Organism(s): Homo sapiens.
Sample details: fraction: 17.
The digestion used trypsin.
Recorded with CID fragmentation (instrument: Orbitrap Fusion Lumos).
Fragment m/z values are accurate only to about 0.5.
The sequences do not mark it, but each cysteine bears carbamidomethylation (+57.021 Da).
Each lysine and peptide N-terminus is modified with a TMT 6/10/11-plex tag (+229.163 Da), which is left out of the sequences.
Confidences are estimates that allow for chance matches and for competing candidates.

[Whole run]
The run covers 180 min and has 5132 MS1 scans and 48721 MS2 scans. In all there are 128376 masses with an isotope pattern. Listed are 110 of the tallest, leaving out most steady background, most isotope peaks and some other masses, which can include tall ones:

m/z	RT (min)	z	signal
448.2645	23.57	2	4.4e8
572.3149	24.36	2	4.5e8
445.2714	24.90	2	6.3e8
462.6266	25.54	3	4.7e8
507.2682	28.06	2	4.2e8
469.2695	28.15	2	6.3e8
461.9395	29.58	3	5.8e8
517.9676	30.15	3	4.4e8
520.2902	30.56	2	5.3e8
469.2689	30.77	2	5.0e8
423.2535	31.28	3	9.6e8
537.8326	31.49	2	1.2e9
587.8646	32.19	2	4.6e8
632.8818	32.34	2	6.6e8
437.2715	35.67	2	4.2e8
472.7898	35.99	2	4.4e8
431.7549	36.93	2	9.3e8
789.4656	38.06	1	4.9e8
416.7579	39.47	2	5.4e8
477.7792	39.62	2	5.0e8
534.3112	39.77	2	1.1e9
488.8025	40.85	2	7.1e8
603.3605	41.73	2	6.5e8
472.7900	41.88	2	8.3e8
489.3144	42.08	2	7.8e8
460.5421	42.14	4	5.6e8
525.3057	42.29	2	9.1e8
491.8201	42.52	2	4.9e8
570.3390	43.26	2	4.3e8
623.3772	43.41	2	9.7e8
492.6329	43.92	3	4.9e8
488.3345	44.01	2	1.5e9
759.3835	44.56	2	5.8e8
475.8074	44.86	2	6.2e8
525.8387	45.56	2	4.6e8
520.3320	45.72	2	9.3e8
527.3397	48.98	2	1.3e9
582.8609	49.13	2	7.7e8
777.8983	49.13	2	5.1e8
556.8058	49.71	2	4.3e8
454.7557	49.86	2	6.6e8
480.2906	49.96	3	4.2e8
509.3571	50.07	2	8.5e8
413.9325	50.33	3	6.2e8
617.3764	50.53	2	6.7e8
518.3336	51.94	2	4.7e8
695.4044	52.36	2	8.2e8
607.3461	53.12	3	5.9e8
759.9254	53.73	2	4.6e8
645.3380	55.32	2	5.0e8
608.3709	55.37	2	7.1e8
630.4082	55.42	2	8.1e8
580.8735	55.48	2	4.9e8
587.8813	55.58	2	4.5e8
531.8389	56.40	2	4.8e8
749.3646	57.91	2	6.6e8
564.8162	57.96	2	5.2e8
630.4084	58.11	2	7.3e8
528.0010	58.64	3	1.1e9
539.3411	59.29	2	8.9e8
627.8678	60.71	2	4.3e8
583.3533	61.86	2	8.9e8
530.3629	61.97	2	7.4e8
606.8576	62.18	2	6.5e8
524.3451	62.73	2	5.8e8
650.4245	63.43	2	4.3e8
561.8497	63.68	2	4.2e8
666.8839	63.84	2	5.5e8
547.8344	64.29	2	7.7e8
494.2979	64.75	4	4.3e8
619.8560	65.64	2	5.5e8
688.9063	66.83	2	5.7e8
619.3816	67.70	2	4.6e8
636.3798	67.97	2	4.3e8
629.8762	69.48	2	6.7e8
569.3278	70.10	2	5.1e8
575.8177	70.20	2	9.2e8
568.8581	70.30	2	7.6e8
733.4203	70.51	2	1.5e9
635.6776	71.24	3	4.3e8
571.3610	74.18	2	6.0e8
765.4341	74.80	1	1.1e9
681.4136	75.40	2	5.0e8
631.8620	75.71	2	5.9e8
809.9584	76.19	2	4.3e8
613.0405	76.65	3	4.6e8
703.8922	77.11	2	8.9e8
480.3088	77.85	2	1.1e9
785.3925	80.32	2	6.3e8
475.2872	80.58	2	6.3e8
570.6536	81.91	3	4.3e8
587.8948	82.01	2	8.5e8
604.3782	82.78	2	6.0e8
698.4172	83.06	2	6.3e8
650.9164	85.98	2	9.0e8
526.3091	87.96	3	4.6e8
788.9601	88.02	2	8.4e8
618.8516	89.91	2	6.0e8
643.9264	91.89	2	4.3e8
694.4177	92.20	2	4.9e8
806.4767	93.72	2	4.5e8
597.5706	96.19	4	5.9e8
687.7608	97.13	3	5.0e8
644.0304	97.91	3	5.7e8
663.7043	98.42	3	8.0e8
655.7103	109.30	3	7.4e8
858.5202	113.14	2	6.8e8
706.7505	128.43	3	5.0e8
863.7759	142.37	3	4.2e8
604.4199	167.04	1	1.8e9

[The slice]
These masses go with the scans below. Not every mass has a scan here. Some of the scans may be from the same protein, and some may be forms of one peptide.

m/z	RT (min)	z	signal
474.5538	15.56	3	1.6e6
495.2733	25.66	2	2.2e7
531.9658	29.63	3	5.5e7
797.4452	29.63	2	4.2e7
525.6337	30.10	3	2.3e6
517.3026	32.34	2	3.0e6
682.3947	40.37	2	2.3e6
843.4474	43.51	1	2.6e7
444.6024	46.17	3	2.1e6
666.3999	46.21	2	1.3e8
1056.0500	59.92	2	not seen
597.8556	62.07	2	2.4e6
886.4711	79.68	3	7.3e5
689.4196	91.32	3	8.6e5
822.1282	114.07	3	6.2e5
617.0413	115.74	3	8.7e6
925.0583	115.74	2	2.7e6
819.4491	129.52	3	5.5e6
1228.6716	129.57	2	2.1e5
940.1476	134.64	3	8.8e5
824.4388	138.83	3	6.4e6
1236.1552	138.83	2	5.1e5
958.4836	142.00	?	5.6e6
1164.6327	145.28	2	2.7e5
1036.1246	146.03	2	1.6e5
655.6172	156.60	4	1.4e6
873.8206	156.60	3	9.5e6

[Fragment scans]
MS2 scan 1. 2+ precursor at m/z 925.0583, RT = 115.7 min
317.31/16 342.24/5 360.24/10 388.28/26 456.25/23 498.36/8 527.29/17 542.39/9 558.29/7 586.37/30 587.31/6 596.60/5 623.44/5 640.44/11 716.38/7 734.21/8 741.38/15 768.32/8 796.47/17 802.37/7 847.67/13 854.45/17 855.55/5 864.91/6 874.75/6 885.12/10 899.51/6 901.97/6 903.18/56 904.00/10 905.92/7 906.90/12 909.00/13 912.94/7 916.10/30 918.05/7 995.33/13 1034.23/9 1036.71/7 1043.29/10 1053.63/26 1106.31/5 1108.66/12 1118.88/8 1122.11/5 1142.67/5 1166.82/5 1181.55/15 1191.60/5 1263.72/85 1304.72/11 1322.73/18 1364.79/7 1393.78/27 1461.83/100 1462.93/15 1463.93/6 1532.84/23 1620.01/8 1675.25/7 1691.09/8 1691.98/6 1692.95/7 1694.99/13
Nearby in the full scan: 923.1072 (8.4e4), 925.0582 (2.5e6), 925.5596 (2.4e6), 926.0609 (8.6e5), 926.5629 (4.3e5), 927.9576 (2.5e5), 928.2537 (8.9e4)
Explained peaks: 456.25: y4 | 527.29: y5 | 640.44: y6 | 741.38: y7 | 854.45: y8 | 1053.63: y10 | 1166.82: y11 | 1263.72: y12 | 1364.79: y13 | 1461.83: y14 | 1532.84: y15 | 317.31: b1 | 388.28: b2 | 586.37: b4 | 796.47: b6 | 1108.66: b9 | 1322.73: b11 | 1393.78: b12 | 342.24: y3-NH3 | 1036.71: y10-NH3 | 1191.60: b10-H2O | 1304.72: b11-H2O | 360.24: a2 | 558.29: a4 | 916.10: precursor-H2O++ | 587.31: b4 iso1 | 855.55: y8 iso1 | 1462.93: y14 iso1
Leading candidate: SAPTPIQALTLAPAIR (prob. 99%)
Protein: ATP-dependent RNA helicase DDX24 (DDX24, Q9GZR7)

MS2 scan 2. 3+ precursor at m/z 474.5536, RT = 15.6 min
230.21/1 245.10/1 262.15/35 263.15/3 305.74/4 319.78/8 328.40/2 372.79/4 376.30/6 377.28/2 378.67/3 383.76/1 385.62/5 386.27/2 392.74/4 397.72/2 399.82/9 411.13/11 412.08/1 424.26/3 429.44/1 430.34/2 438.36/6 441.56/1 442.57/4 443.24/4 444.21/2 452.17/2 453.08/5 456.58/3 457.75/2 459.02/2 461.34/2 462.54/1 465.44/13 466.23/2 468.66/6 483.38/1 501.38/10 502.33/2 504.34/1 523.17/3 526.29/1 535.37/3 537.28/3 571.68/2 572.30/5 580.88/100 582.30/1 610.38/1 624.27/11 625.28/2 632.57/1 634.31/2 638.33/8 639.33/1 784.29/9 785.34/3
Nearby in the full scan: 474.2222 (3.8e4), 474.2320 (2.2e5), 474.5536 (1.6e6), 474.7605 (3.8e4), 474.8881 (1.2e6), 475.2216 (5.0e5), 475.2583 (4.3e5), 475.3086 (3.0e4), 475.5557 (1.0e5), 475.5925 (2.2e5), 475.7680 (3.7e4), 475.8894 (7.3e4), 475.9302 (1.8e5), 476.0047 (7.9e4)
Explained peaks: 262.15: y2 | 537.28: y4 | 624.27: y5 | 784.29: y6 | 392.74: y6++ | 501.38: b3 | 638.33: b4 | 399.82: b5++ | 443.24: b6++ | 580.88: b8++ | 502.33: b3 iso1 | 625.28: y5 iso1 | 639.33: b4 iso1 | 785.34: y6 iso1
Leading candidate: LSAHCSCDSR (prob. 99%)
Protein: Transforming growth factor beta-1 proprotein (TGFB1, P01137)

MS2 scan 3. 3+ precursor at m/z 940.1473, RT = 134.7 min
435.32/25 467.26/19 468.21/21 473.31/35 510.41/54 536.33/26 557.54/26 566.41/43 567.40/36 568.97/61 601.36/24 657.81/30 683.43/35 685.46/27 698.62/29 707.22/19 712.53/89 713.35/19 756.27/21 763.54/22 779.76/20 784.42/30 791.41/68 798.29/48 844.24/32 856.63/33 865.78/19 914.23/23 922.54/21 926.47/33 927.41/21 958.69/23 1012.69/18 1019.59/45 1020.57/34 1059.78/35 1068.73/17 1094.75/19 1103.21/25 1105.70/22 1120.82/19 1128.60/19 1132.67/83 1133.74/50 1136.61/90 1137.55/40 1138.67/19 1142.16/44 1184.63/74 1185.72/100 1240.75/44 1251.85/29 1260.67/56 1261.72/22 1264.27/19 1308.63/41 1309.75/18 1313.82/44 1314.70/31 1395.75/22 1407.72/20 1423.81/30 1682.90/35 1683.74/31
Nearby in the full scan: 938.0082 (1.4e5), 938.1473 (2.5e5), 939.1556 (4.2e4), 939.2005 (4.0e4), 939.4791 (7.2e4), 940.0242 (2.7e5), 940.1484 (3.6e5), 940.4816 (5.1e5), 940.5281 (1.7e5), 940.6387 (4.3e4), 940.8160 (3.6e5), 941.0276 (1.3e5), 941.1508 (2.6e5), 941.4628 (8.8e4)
Explained peaks: 435.32: y3 | 536.33: y4 | 683.43: y5 | 798.29: y6 | 926.47: y7 | 1136.61: y9 | 568.97: y9++ | 1308.63: y11 | 1395.75: y12 | 698.62: y12++ | 779.76: y13++ | 844.24: y14++ | 557.54: b3 | 685.46: b4 | 856.63: b6 | 1019.59: b7 | 1132.67: b8 | 1260.67: b9 | 1423.81: b10 | 756.27: b11++ | 784.42: b12++ | 1682.90: b13 | 1068.73: b17++ | 1142.16: b18++ | 1059.78: b17-H2O++ | 1313.82: b21-H2O++ | 927.41: y7 iso1 | 1020.57: b7 iso1 | 1133.74: b8 iso1 | 1137.55: y9 iso1 | 1261.72: b9 iso1 | 1309.75: y11 iso1 | 1683.74: b13 iso1
Leading candidate: TILQGNYIQYSGDPLQDFTLM(+15.99)R (prob. 99%)
Protein: CCAAT/enhancer-binding protein zeta (CEBPZ, Q03701)

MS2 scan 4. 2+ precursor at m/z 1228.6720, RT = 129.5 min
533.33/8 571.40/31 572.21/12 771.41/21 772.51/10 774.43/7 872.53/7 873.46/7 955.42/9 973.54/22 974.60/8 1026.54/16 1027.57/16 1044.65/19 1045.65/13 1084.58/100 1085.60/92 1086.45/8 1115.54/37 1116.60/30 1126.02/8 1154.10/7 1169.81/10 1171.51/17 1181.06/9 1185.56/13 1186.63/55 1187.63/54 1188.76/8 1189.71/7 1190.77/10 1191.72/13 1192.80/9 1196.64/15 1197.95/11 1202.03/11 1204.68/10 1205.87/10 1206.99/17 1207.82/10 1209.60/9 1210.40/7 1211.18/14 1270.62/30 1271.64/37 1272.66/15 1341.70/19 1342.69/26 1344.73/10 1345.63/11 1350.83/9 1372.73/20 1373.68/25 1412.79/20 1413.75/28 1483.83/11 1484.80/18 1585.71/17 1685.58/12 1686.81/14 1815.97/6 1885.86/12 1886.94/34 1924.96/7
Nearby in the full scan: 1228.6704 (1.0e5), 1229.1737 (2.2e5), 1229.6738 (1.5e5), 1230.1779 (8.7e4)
Explained peaks: 533.33: y5 | 774.43: y8 | 873.46: y9 | 1084.58: y11 | 1270.62: y12 | 1341.70: y13 | 1412.79: y14 | 1483.83: y15 | 1885.86: y19 | 571.40: b3 | 771.41: b5 | 872.53: b6 | 973.54: b7 | 1044.65: b8 | 1115.54: b9 | 1186.63: b10 | 1372.73: b11 | 955.42: b7-H2O | 1026.54: b8-H2O | 1344.73: a11 | 572.21: b3 iso1 | 772.51: b5 iso1 | 974.60: b7 iso1 | 1045.65: b8 iso1 | 1116.60: b9 iso1
Leading candidate: LIDAETTAAAWPNVAAVSITGR (prob. 99%)
Protein: Triokinase/FMN cyclase (TKFC, Q3LXA3)

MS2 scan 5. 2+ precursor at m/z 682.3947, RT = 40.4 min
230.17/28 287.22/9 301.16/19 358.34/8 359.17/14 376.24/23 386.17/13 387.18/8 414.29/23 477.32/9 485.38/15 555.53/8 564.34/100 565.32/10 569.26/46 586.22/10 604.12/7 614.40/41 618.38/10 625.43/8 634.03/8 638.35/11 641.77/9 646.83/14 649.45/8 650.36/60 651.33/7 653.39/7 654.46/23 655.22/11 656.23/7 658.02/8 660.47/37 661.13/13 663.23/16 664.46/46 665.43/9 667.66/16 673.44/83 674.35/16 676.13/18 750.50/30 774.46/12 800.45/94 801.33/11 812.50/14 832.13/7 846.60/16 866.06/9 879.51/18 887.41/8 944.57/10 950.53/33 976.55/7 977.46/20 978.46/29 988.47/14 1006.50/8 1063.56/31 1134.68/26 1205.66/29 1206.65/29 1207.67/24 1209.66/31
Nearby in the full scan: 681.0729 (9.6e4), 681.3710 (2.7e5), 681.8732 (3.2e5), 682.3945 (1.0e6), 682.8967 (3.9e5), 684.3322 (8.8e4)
Explained peaks: 376.24: y1 | 477.32: y2 | 564.34: y3 | 750.50: y5 | 879.51: y6 | 950.53: y7 | 1063.56: y8 | 301.16: b1 | 414.29: b2 | 485.38: b3 | 614.40: b4 | 800.45: b6 | 887.41: b7 | 988.47: b8 | 358.34: y1-H2O | 673.44: precursor-H2O++ | 565.32: y3 iso1 | 801.33: b6 iso1
Leading candidate: ALAEADSTK (prob. 99%)
Protein: Zinc finger and BTB domain-containing protein 3 (ZBTB3, Q9H5J0)

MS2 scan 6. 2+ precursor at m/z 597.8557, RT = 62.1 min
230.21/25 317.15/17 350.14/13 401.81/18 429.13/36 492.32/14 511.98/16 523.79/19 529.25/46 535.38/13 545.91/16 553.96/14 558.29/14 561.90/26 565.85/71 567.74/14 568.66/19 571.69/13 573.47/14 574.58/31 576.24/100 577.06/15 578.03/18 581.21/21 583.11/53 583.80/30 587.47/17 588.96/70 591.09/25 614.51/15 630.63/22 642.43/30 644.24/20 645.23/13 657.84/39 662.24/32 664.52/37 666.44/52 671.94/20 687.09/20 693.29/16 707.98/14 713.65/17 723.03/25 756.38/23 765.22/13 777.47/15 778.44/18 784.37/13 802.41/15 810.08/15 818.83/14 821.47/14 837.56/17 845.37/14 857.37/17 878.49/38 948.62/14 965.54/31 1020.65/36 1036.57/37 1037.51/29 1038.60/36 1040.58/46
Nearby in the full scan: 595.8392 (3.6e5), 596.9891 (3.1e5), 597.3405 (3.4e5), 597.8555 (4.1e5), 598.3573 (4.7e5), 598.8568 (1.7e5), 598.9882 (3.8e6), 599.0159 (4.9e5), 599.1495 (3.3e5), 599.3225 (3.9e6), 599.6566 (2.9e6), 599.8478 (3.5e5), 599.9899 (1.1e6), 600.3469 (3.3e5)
Explained peaks: 666.44: y6 | 765.22: y7 | 878.49: y8 | 317.15: b1 | 529.25: b3 | 642.43: b4 | 756.38: b6 | 857.37: b7 | 1020.65: b8 | 588.96: precursor-H2O++
Leading candidate: SLVLGGTYR (prob. 99%)
Protein: F-box/LRR-repeat protein 12 (FBXL12, Q9NXK8)

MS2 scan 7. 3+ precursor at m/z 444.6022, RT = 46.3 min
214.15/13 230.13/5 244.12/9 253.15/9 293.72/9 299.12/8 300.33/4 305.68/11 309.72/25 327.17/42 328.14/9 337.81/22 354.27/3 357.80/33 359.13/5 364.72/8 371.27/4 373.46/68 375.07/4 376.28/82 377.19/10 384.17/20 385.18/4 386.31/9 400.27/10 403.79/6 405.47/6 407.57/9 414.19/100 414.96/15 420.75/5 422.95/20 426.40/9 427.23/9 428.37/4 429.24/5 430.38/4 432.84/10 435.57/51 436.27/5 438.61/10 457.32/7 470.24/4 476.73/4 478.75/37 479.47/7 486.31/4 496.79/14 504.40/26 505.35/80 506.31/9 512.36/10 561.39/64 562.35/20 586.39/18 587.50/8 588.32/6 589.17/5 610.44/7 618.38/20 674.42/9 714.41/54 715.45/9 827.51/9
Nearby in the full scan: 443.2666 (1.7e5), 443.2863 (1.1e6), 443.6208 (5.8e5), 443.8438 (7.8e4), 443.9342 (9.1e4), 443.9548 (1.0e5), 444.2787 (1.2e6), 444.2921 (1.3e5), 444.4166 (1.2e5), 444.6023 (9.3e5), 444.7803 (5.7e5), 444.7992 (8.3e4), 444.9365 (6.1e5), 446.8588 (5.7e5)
Explained peaks: 376.28: y1 | 505.35: y2 | 253.15: y2++ | 618.38: y3 | 309.72: y3++ | 373.46: y4++ | 457.32: b2 | 586.39: b3 | 714.41: b4 | 357.80: b4++ | 827.51: b5 | 414.19: b5++ | 478.75: b6++ | 377.19: y1 iso1 | 506.31: y2 iso1 | 587.50: b3 iso1 | 715.45: b4 iso1
Leading candidate: QVEQLEK (prob. 99%)
Protein: Eukaryotic translation initiation factor 3 subunit A (EIF3A, Q14152)

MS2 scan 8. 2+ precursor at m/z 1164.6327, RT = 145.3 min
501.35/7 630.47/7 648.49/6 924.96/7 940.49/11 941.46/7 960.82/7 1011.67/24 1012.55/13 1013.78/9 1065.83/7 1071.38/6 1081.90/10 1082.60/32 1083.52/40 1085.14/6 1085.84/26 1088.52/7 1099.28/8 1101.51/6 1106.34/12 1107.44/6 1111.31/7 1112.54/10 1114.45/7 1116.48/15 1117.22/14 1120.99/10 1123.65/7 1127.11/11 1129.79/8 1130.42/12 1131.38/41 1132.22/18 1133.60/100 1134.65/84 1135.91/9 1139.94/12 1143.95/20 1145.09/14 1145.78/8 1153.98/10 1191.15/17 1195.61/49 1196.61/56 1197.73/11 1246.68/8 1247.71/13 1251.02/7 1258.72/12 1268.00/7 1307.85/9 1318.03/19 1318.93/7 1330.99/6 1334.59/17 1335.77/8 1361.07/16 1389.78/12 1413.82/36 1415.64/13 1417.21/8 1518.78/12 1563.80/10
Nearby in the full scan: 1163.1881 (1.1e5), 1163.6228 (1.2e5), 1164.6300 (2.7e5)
Explained peaks: 1133.60: y8 | 1246.68: y9 | 501.35: b3 | 648.49: b4 | 940.49: b6 | 1011.67: b7 | 1082.60: b8 | 1195.61: b9 | 941.46: b6 iso1 | 1012.55: b7 iso1 | 1134.65: y8 iso1
Leading candidate: LASFYEAAIPEMESAIK (prob. 90%)
Protein: Activating signal cointegrator 1 complex subunit 2 (ASCC2, Q9H1I8)

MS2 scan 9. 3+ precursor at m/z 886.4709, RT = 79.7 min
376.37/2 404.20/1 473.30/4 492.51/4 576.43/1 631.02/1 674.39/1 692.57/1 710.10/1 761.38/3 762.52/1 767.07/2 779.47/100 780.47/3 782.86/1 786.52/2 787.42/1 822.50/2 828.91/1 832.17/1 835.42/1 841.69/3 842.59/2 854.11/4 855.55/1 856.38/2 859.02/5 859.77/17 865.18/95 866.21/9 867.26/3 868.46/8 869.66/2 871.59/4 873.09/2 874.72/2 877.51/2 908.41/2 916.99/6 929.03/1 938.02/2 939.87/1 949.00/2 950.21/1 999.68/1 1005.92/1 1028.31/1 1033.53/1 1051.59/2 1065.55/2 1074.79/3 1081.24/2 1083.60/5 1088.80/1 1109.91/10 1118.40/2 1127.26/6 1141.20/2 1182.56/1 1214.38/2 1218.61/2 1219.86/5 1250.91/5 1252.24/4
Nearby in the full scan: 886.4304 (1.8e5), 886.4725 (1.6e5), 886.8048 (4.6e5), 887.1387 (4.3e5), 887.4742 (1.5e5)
Explained peaks: 761.38: y5 | 1083.60: y16++ | 949.00: b13++ | 859.02: y12-H2O++ | 762.52: y5 iso1
Leading candidate: FDNIGM(+15.99)NAMANKDNASLK (prob. 65%); FDNIGMNAM(+15.99)ANKDNASLK (prob. 25%)
Same sequence; the site is what is uncertain.
Protein: CCAAT/enhancer-binding protein zeta (CEBPZ, Q03701)

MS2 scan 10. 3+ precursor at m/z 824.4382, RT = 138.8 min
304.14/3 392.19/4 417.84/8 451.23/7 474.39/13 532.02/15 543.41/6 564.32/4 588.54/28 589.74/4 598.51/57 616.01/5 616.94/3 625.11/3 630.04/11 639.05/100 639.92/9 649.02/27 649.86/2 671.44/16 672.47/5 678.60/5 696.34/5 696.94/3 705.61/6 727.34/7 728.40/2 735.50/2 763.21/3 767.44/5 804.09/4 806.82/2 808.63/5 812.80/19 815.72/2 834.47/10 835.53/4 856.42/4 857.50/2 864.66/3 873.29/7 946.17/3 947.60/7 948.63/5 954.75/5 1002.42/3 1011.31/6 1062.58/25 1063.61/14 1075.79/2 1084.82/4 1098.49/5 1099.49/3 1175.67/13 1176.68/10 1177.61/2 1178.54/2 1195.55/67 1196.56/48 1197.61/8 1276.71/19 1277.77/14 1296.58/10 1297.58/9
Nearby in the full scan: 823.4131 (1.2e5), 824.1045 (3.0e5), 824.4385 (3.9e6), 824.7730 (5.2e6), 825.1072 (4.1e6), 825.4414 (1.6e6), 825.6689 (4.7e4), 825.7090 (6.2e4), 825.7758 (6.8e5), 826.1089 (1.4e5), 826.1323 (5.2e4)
Explained peaks: 304.14: y2 | 451.23: y3 | 564.32: y4 | 727.34: y5 | 856.42: y6 | 1098.49: y8 | 1195.55: y9 | 598.51: y9++ | 1296.58: y10 | 649.02: y10++ | 543.41: b3 | 671.44: b4 | 834.47: b5 | 947.60: b6 | 474.39: b6++ | 1062.58: b7 | 532.02: b7++ | 1175.67: b8 | 588.54: b8++ | 1276.71: b9 | 639.05: b9++ | 1178.54: y9-NH3 | 630.04: b9-H2O++ | 672.47: b4 iso1 | 728.40: y5 iso1 | 835.53: b5 iso1 | 857.50: y6 iso1 | 948.63: b6 iso1 | 1063.61: b7 iso1 | 1099.49: y8 iso1 | 1176.68: b8 iso1 | 1196.56: y9 iso1 | 1277.77: b9 iso1 | 1297.58: y10 iso1
Leading candidate: TIVQYLDLTPNQEYLFER (prob. 99%)
Protein: Transmembrane protein 209 (TMEM209, Q96SK2)

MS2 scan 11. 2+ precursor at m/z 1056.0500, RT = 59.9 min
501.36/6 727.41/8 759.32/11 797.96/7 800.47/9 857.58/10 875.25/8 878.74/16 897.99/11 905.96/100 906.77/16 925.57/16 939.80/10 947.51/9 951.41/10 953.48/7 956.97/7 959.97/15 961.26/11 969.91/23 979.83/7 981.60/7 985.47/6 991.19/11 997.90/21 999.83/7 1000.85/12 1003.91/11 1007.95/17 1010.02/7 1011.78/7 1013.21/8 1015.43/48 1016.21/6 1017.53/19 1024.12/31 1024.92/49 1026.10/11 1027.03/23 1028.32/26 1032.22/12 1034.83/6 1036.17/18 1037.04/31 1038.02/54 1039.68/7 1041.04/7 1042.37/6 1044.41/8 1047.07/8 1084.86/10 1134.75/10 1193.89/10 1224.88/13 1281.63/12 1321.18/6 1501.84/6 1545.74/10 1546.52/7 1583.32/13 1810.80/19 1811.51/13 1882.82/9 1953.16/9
Explained peaks: 1545.74: y15 | 857.58: y17++ | 1810.80: y18 | 905.96: y18++ | 1134.75: b10 | 759.32: y7-H2O | 1047.07: precursor-H2O++
Leading candidate: APPAPLAASEVTNSNSAER (prob. 90%)
Protein: Inner nuclear membrane protein Man1 (LEMD3, Q9Y2U8)

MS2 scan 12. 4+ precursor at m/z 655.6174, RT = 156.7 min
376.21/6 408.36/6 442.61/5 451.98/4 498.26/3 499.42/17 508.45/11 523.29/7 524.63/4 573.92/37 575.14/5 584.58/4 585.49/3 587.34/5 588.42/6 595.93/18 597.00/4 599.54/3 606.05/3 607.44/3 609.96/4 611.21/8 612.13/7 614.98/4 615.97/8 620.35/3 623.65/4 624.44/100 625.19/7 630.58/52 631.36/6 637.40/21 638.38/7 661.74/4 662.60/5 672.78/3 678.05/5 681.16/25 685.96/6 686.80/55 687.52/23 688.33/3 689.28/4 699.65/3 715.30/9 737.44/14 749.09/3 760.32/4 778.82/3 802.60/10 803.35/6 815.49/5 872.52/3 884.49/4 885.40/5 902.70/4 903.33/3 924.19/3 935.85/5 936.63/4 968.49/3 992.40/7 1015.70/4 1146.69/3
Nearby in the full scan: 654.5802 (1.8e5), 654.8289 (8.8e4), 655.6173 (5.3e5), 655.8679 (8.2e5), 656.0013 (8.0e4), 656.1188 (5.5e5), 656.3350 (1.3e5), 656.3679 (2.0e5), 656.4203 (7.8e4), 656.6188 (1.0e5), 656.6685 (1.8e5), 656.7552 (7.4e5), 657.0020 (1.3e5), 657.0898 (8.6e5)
Explained peaks: 376.21: y1 | 523.29: y2 | 637.40: y3 | 595.93: y8++ | 624.44: y9++ | 681.16: y10++ | 737.44: y11++ | 815.49: b6 | 508.45: b8++ | 1146.69: b9 | 573.92: b9++ | 630.58: b10++ | 686.80: b11++ | 715.30: b12++ | 498.26: b3-H2O | 499.42: b3-NH3 or b8-H2O++ | 638.38: y3 iso1
Leading candidate: ATNEGLSLMLIGPEDVINFK (prob. 99%)
Protein: ATP-dependent RNA helicase DDX24 (DDX24, Q9GZR7)

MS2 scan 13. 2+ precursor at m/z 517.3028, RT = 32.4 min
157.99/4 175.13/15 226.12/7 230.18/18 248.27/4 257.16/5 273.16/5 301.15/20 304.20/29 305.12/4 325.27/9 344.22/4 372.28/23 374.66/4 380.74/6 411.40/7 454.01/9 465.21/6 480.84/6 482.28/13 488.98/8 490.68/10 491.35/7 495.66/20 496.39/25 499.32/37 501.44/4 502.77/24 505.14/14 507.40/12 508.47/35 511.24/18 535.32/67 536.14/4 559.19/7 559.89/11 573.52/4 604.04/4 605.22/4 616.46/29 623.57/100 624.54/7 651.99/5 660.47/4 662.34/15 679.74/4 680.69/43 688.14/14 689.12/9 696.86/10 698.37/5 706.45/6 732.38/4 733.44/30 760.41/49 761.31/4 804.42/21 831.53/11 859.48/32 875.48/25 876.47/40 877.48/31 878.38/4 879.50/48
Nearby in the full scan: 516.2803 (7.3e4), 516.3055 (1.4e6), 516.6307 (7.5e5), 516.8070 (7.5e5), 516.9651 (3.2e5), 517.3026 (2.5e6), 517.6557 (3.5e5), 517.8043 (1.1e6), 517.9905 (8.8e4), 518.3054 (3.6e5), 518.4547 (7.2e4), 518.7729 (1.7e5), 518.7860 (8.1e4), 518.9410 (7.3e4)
Explained peaks: 175.13: y1 | 499.32: y4 | 662.34: y5 | 733.44: y6 | 301.15: b1 | 372.28: b2 | 535.32: b3 | 760.41: b5 | 859.48: b6 | 257.16: y2-NH3 | 482.28: y4-NH3 | 273.16: a1 | 344.22: a2 | 507.40: a3 | 831.53: a6 | 508.47: precursor-H2O++ | 536.14: b3 iso1 | 761.31: b5 iso1
Leading candidate: AAYPQVR (prob. 99%)
Protein: Diacylglycerol lipase-beta (DAGLB, Q8NCG7)

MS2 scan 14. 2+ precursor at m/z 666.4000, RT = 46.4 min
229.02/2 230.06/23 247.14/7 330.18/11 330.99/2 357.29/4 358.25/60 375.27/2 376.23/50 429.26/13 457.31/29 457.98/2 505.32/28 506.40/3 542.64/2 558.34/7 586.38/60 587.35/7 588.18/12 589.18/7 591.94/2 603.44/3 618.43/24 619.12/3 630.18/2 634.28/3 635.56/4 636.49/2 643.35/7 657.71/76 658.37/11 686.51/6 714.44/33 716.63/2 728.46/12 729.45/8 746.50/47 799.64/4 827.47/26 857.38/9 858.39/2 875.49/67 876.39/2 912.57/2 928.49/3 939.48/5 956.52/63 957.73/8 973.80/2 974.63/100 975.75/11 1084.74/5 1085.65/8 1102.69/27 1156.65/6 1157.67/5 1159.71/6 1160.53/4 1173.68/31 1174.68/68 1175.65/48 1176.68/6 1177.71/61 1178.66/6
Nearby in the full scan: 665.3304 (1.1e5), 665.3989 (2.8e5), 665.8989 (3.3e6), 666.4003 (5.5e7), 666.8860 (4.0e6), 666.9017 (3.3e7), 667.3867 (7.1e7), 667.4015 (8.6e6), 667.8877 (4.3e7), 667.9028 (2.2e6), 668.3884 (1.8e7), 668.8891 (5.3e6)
The same neutral mass as scan 7, in a different charge state and at about the same time. The peaks in common include that scan's b2, b3, b4, b5, y1, y2 and y3.
Explained peaks: 376.23: y1 | 505.32: y2 | 618.43: y3 | 746.50: y4 | 875.49: y5 | 974.63: y6 | 358.25: b1 | 457.31: b2 | 586.38: b3 | 714.44: b4 | 827.47: b5 | 956.52: b6 | 728.46: y4-H2O | 939.48: b6-NH3 | 330.18: a1 | 558.34: a3 | 686.51: a4 | 928.49: a6 | 429.26: a2 or y5-H2O++ | 657.71: precursor-H2O++ | 658.37: precursor-NH3++ | 506.40: y2 iso1 | 587.35: b3 iso1 | 876.39: y5 iso1 | 975.75: y6 iso1
Leading candidate: QVEQLEK (prob. 99%)
Protein: Eukaryotic translation initiation factor 3 subunit A (EIF3A, Q14152)

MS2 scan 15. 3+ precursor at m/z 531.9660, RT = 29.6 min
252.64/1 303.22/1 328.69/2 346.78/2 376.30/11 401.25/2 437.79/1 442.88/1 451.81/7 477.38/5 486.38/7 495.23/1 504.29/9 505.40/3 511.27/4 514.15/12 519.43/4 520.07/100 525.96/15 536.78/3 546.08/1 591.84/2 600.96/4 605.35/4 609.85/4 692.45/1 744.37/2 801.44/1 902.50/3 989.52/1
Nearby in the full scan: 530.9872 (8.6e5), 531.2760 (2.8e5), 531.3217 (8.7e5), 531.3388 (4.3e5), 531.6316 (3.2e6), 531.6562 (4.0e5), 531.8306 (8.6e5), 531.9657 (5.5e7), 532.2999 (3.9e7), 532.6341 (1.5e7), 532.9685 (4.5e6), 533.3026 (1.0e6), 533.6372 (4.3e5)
Explained peaks: 376.30: y1 | 504.29: y2 | 605.35: y3 | 514.15: b3 | 744.37: b5 | 801.44: b6 | 902.50: b7 | 451.81: b7++ | 989.52: b8 | 609.85: b10++ | 536.78: b9-H2O++ | 600.96: b10-H2O++ | 525.96: precursor-H2O+++ | 505.40: y2 iso1
Leading candidate: NVATEGTSTQK (prob. 99%)
Protein: ATP-dependent RNA helicase DDX24 (DDX24, Q9GZR7)

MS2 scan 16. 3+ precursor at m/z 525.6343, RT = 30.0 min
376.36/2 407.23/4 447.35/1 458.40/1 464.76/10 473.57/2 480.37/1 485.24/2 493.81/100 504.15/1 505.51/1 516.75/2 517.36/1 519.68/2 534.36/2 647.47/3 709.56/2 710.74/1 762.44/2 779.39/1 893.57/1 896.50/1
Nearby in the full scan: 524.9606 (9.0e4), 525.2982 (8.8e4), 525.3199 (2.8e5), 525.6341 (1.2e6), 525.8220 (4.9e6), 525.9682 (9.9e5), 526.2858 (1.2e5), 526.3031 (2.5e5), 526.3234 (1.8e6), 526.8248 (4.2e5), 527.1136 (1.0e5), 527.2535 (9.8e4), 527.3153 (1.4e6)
Explained peaks: 647.47: y4 | 762.44: y5 | 407.23: b6++ | 464.76: b7++
Leading candidate: RPASGDDLSAK (prob. 99%)
Protein: DCN1-like protein 4 (DCUN1D4, Q92564)

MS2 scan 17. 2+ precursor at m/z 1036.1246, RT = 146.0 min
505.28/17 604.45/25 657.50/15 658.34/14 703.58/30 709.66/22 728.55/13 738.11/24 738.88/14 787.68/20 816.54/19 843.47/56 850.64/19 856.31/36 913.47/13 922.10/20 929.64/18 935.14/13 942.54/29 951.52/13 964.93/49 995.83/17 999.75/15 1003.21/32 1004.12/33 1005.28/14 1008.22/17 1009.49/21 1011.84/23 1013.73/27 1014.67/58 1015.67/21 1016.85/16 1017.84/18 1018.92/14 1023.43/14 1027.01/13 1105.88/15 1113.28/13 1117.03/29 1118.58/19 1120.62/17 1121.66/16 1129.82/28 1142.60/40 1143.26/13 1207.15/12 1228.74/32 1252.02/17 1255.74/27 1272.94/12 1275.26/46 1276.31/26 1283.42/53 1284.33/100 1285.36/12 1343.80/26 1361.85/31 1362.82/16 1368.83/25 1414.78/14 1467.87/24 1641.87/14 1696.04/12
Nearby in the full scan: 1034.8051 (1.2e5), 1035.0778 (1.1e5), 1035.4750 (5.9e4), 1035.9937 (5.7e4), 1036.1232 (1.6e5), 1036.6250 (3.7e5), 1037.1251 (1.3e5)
Explained peaks: 505.28: y2 | 604.45: y3 | 703.58: y4 | 816.54: y5 | 929.64: y6 | 1129.82: y8 | 1228.74: y9 | 1343.80: y10 | 1414.78: y11 | 1641.87: y13 | 657.50: b4 | 728.55: b5 | 843.47: b6 | 942.54: b7 | 1013.73: b8 | 1142.60: b9 | 1255.74: b10 | 1368.83: b11 | 1467.87: b12 | 1696.04: b14 | 1027.01: precursor-H2O++
Leading candidate: SILNADVAELLVVEK (prob. 99%)
Protein: Dimethyladenosine transferase 1, mitochondrial (TFB1M, Q8WVM0)

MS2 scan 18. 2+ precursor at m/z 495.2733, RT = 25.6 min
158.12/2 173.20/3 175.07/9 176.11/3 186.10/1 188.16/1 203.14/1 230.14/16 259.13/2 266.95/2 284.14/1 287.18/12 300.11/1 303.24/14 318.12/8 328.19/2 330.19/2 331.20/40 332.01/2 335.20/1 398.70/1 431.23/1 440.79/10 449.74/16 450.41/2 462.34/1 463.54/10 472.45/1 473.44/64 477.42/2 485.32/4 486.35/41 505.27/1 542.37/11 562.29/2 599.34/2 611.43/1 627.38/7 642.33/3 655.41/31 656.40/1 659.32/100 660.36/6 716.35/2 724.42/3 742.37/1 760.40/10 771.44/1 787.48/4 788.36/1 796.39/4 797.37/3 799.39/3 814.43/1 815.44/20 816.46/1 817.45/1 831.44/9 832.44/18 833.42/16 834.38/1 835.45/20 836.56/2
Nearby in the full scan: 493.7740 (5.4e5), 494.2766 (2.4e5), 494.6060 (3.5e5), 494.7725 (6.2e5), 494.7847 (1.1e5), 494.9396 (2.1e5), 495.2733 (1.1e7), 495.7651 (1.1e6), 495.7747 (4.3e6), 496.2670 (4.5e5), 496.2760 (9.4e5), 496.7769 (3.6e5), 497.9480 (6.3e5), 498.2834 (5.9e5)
Explained peaks: 175.07: y1 | 562.29: y5 | 659.32: y6 | 331.20: b1 | 485.32: b3 | 542.37: b4 | 655.41: b5 | 815.44: b6 | 158.12: y1-NH3 | 318.12: y2-NH3 | 642.33: y6-NH3 | 303.24: a1 | 627.38: a5 | 787.48: a6 | 486.35: precursor-H2O++ | 656.40: b5 iso1 | 660.36: y6 iso1 | 816.46: b6 iso1
Leading candidate: TPGGLCR (prob. 99%)
Protein: Inner nuclear membrane protein Man1 (LEMD3, Q9Y2U8)

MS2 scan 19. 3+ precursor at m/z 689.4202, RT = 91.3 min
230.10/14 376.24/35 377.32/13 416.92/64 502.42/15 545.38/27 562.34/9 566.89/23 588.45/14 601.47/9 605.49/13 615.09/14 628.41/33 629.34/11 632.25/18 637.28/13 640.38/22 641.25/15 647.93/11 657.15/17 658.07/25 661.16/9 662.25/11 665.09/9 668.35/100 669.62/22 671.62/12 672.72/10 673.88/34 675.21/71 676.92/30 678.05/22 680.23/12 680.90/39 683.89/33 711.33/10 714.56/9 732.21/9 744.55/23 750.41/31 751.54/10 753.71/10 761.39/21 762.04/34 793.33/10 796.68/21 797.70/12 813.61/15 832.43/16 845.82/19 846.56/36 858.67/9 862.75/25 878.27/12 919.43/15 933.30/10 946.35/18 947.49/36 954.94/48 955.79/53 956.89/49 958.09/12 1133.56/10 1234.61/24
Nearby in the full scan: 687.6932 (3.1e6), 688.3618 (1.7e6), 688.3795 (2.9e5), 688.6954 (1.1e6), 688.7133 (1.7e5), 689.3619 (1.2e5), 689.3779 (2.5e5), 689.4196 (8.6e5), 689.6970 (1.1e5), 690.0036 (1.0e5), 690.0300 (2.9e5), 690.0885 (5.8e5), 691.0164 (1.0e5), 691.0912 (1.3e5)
Explained peaks: 376.24: y1 | 832.43: y3 | 416.92: y3++ | 947.49: y4 | 605.49: y6++ | 662.25: y7++ | 761.39: y9++ | 862.75: y11++ | 545.38: b3 | 744.55: b5 | 1234.61: b9 | 796.68: b10++ | 845.82: b11++
Leading candidate: LSDAQIYVDKVK (prob. 99%)
Protein: Interferon-induced protein with tetratricopeptide repeats 3 (IFIT3, O14879)

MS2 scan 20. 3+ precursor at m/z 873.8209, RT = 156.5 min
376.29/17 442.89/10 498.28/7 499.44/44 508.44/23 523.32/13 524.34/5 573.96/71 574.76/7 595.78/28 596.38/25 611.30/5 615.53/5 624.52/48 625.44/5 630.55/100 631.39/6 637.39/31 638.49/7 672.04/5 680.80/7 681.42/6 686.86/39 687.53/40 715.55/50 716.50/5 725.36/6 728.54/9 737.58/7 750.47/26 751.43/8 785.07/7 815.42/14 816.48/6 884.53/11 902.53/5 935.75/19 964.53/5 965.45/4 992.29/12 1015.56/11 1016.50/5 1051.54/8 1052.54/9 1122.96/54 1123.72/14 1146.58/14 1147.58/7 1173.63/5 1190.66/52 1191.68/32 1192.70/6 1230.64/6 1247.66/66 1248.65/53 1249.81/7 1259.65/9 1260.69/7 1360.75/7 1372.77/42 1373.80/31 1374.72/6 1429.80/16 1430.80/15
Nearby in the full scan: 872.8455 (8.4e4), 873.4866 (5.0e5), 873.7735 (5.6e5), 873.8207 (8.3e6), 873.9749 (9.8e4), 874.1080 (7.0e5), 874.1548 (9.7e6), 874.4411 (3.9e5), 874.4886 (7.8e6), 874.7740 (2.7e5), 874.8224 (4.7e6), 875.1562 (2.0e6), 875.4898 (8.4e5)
The same neutral mass as scan 12, at another charge and at about the same time. Shared peaks include that scan's b12++, y1, y2, y3, y8++, y9++, y10++ and y11++.
Explained peaks: 376.29: y1 | 523.32: y2 | 637.39: y3 | 750.47: y4 | 964.53: y6 | 1190.66: y8 | 595.78: y8++ | 1247.66: y9 | 624.52: y9++ | 1360.75: y10 | 680.80: y10++ | 737.58: y11++ | 1052.54: y17++ | 815.42: b6 | 902.53: b7 | 1015.56: b8 | 508.44: b8++ | 1146.58: b9 | 573.96: b9++ | 1259.65: b10 | 630.55: b10++ | 1372.77: b11 | 686.86: b11++ | 1429.80: b12 | 715.55: b12++ | 935.75: b16++ | 992.29: b17++ | 1122.96: b19++ | 1173.63: y8-NH3 | 1230.64: y9-NH3 | 672.04: y10-H2O++ | 728.54: y11-H2O++ | 498.28: b3-H2O | 884.53: b7-H2O | 524.34: y2 iso1 | 638.49: y3 iso1 | 751.43: y4 iso1 | 816.48: b6 iso1 | 1016.50: b8 iso1 | 1147.58: b9 iso1 | 1191.68: y8 iso1 | 1248.65: y9 iso1 | 1260.69: b10 iso1 | 1373.80: b11 iso1 | 1430.80: b12 iso1
Leading candidate: ATNEGLSLMLIGPEDVINFK (prob. 99%)
Protein: ATP-dependent RNA helicase DDX24 (DDX24, Q9GZR7)

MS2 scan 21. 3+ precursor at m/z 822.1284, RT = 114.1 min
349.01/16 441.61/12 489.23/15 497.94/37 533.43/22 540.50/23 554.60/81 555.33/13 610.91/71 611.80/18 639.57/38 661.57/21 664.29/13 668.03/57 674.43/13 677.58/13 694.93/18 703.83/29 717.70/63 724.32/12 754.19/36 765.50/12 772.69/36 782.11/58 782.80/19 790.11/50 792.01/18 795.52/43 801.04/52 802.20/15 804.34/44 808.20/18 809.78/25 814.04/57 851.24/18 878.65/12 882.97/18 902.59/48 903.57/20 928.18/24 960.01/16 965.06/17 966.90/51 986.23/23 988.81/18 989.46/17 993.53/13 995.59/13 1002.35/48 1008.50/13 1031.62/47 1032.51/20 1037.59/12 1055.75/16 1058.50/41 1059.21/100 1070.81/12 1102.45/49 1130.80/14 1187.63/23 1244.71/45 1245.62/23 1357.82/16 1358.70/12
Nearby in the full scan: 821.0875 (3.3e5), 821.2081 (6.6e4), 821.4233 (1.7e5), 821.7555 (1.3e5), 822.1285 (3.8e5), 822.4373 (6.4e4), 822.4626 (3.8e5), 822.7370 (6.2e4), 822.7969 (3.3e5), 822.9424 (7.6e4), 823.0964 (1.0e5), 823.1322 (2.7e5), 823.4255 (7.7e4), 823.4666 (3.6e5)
Explained peaks: 349.01: y3 | 533.43: y5 | 661.57: y6 | 902.59: y8 | 1031.62: y9 | 1130.80: y10 | 1187.63: y11 | 1244.71: y12 | 1357.82: y13 | 989.46: y18++ | 441.61: b6++ | 497.94: b7++ | 554.60: b8++ | 610.91: b9++ | 639.57: b10++ | 668.03: b11++ | 717.70: b12++ | 782.11: b13++ | 966.90: b16++ | 1002.35: b17++ | 1058.50: b18++ | 1102.45: b19++ | 903.57: y8 iso1 | 1032.51: y9 iso1 | 1245.62: y12 iso1 | 1358.70: y13 iso1
Leading candidate: SLGHQELILGGVEQLQALSSR (prob. 99%)
Protein: Connector enhancer of kinase suppressor of ras 1 (CNKSR1, Q969H4)

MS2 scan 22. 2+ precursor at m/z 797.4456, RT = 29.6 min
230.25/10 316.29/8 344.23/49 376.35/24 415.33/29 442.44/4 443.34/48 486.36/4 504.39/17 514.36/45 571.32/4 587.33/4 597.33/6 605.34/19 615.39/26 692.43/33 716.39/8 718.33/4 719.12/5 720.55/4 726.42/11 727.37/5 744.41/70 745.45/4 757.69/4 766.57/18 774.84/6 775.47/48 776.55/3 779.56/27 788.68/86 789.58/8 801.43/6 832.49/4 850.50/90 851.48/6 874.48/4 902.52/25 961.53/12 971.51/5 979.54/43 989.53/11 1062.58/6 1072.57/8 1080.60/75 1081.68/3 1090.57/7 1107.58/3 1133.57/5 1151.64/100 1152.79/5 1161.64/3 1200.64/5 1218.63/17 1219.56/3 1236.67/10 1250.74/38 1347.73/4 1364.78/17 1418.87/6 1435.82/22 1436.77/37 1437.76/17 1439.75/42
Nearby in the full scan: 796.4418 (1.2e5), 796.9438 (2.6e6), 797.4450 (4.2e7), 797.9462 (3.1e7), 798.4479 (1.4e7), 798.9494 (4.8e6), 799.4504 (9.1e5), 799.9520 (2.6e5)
Same neutral mass as scan 15, at another charge and at about the same time. Shared peaks include that scan's b3, b5, b6, b7, b8, y1, y2 and y3.
Explained peaks: 376.35: y1 | 504.39: y2 | 605.34: y3 | 692.43: y4 | 850.50: y6 | 979.54: y7 | 1080.60: y8 | 1151.64: y9 | 1250.74: y10 | 344.23: b1 | 443.34: b2 | 514.36: b3 | 615.39: b4 | 744.41: b5 | 801.43: b6 | 902.52: b7 | 989.53: b8 | 1090.57: b9 | 1218.63: b10 | 832.49: y6-H2O | 1133.57: y9-H2O | 597.33: b4-H2O | 726.42: b5-H2O | 971.51: b8-H2O | 1072.57: b9-H2O | 1200.64: b10-H2O | 316.29: a1 | 415.33: a2 | 716.39: a5 | 874.48: a7 | 961.53: y7-H2O or a8 | 788.68: precursor-H2O++ | 745.45: b5 iso1 | 851.48: y6 iso1 | 1081.68: y8 iso1 | 1152.79: y9 iso1 | 1219.56: b10 iso1
Leading candidate: NVATEGTSTQK (prob. 99%)
Protein: ATP-dependent RNA helicase DDX24 (DDX24, Q9GZR7)

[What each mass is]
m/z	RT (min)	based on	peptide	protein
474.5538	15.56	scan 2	LSAHCSCDSR	TGFB1
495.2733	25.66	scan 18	TPGGLCR	LEMD3
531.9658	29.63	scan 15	NVATEGTSTQK	DDX24
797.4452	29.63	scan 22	NVATEGTSTQK	DDX24
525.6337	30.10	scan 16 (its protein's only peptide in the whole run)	RPASGDDLSAK	DCUN1D4 (rests on one peptide)
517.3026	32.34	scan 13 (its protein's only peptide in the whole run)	AAYPQVR	DAGLB (rests on one peptide)
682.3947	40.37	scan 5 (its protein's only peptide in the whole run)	ALAEADSTK	ZBTB3 (rests on one peptide)
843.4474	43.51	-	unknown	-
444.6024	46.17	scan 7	QVEQLEK	EIF3A
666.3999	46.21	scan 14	QVEQLEK	EIF3A
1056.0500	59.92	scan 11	APPAPLAASEVTNSNSAER	LEMD3
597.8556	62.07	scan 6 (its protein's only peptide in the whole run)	SLVLGGTYR	FBXL12 (rests on one peptide)
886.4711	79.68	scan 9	FDNIGM(+15.99)NAMANKDNASLK (site uncertain)	CEBPZ
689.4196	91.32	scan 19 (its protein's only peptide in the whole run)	LSDAQIYVDKVK	IFIT3 (rests on one peptide)
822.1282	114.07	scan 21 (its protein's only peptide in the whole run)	SLGHQELILGGVEQLQALSSR	CNKSR1 (rests on one peptide)
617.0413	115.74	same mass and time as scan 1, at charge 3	SAPTPIQALTLAPAIR	DDX24
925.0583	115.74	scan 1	SAPTPIQALTLAPAIR	DDX24
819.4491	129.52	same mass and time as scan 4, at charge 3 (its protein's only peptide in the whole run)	LIDAETTAAAWPNVAAVSITGR	TKFC (rests on one peptide)
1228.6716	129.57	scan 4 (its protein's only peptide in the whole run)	LIDAETTAAAWPNVAAVSITGR	TKFC (rests on one peptide)
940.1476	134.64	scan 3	TILQGNYIQYSGDPLQDFTLM(+15.99)R	CEBPZ
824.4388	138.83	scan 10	TIVQYLDLTPNQEYLFER	TMEM209
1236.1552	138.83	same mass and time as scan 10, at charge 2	TIVQYLDLTPNQEYLFER	TMEM209
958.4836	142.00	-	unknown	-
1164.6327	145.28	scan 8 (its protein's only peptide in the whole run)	LASFYEAAIPEMESAIK	ASCC2 (rests on one peptide)
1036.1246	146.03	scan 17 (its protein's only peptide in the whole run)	SILNADVAELLVVEK	TFB1M (rests on one peptide)
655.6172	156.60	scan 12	ATNEGLSLMLIGPEDVINFK	DDX24
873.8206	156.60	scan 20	ATNEGLSLMLIGPEDVINFK	DDX24

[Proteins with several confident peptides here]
- Scans 1, 12, 15, 20 and 22: 3 peptides of ATP-dependent RNA helicase DDX24 (DDX24, Q9GZR7). These scans cover residues 106-116, 213-228 and 681-700 of its 859 residues.
- Scans 3 and 9: 2 peptides of CCAAT/enhancer-binding protein zeta (CEBPZ, Q03701). These scans cover residues 733-754 and 994-1011 of its 1054 residues.
- Scans 11 and 18: 2 peptides of Inner nuclear membrane protein Man1 (LEMD3, Q9Y2U8). These scans cover residues 103-109 and 172-190 of its 911 residues.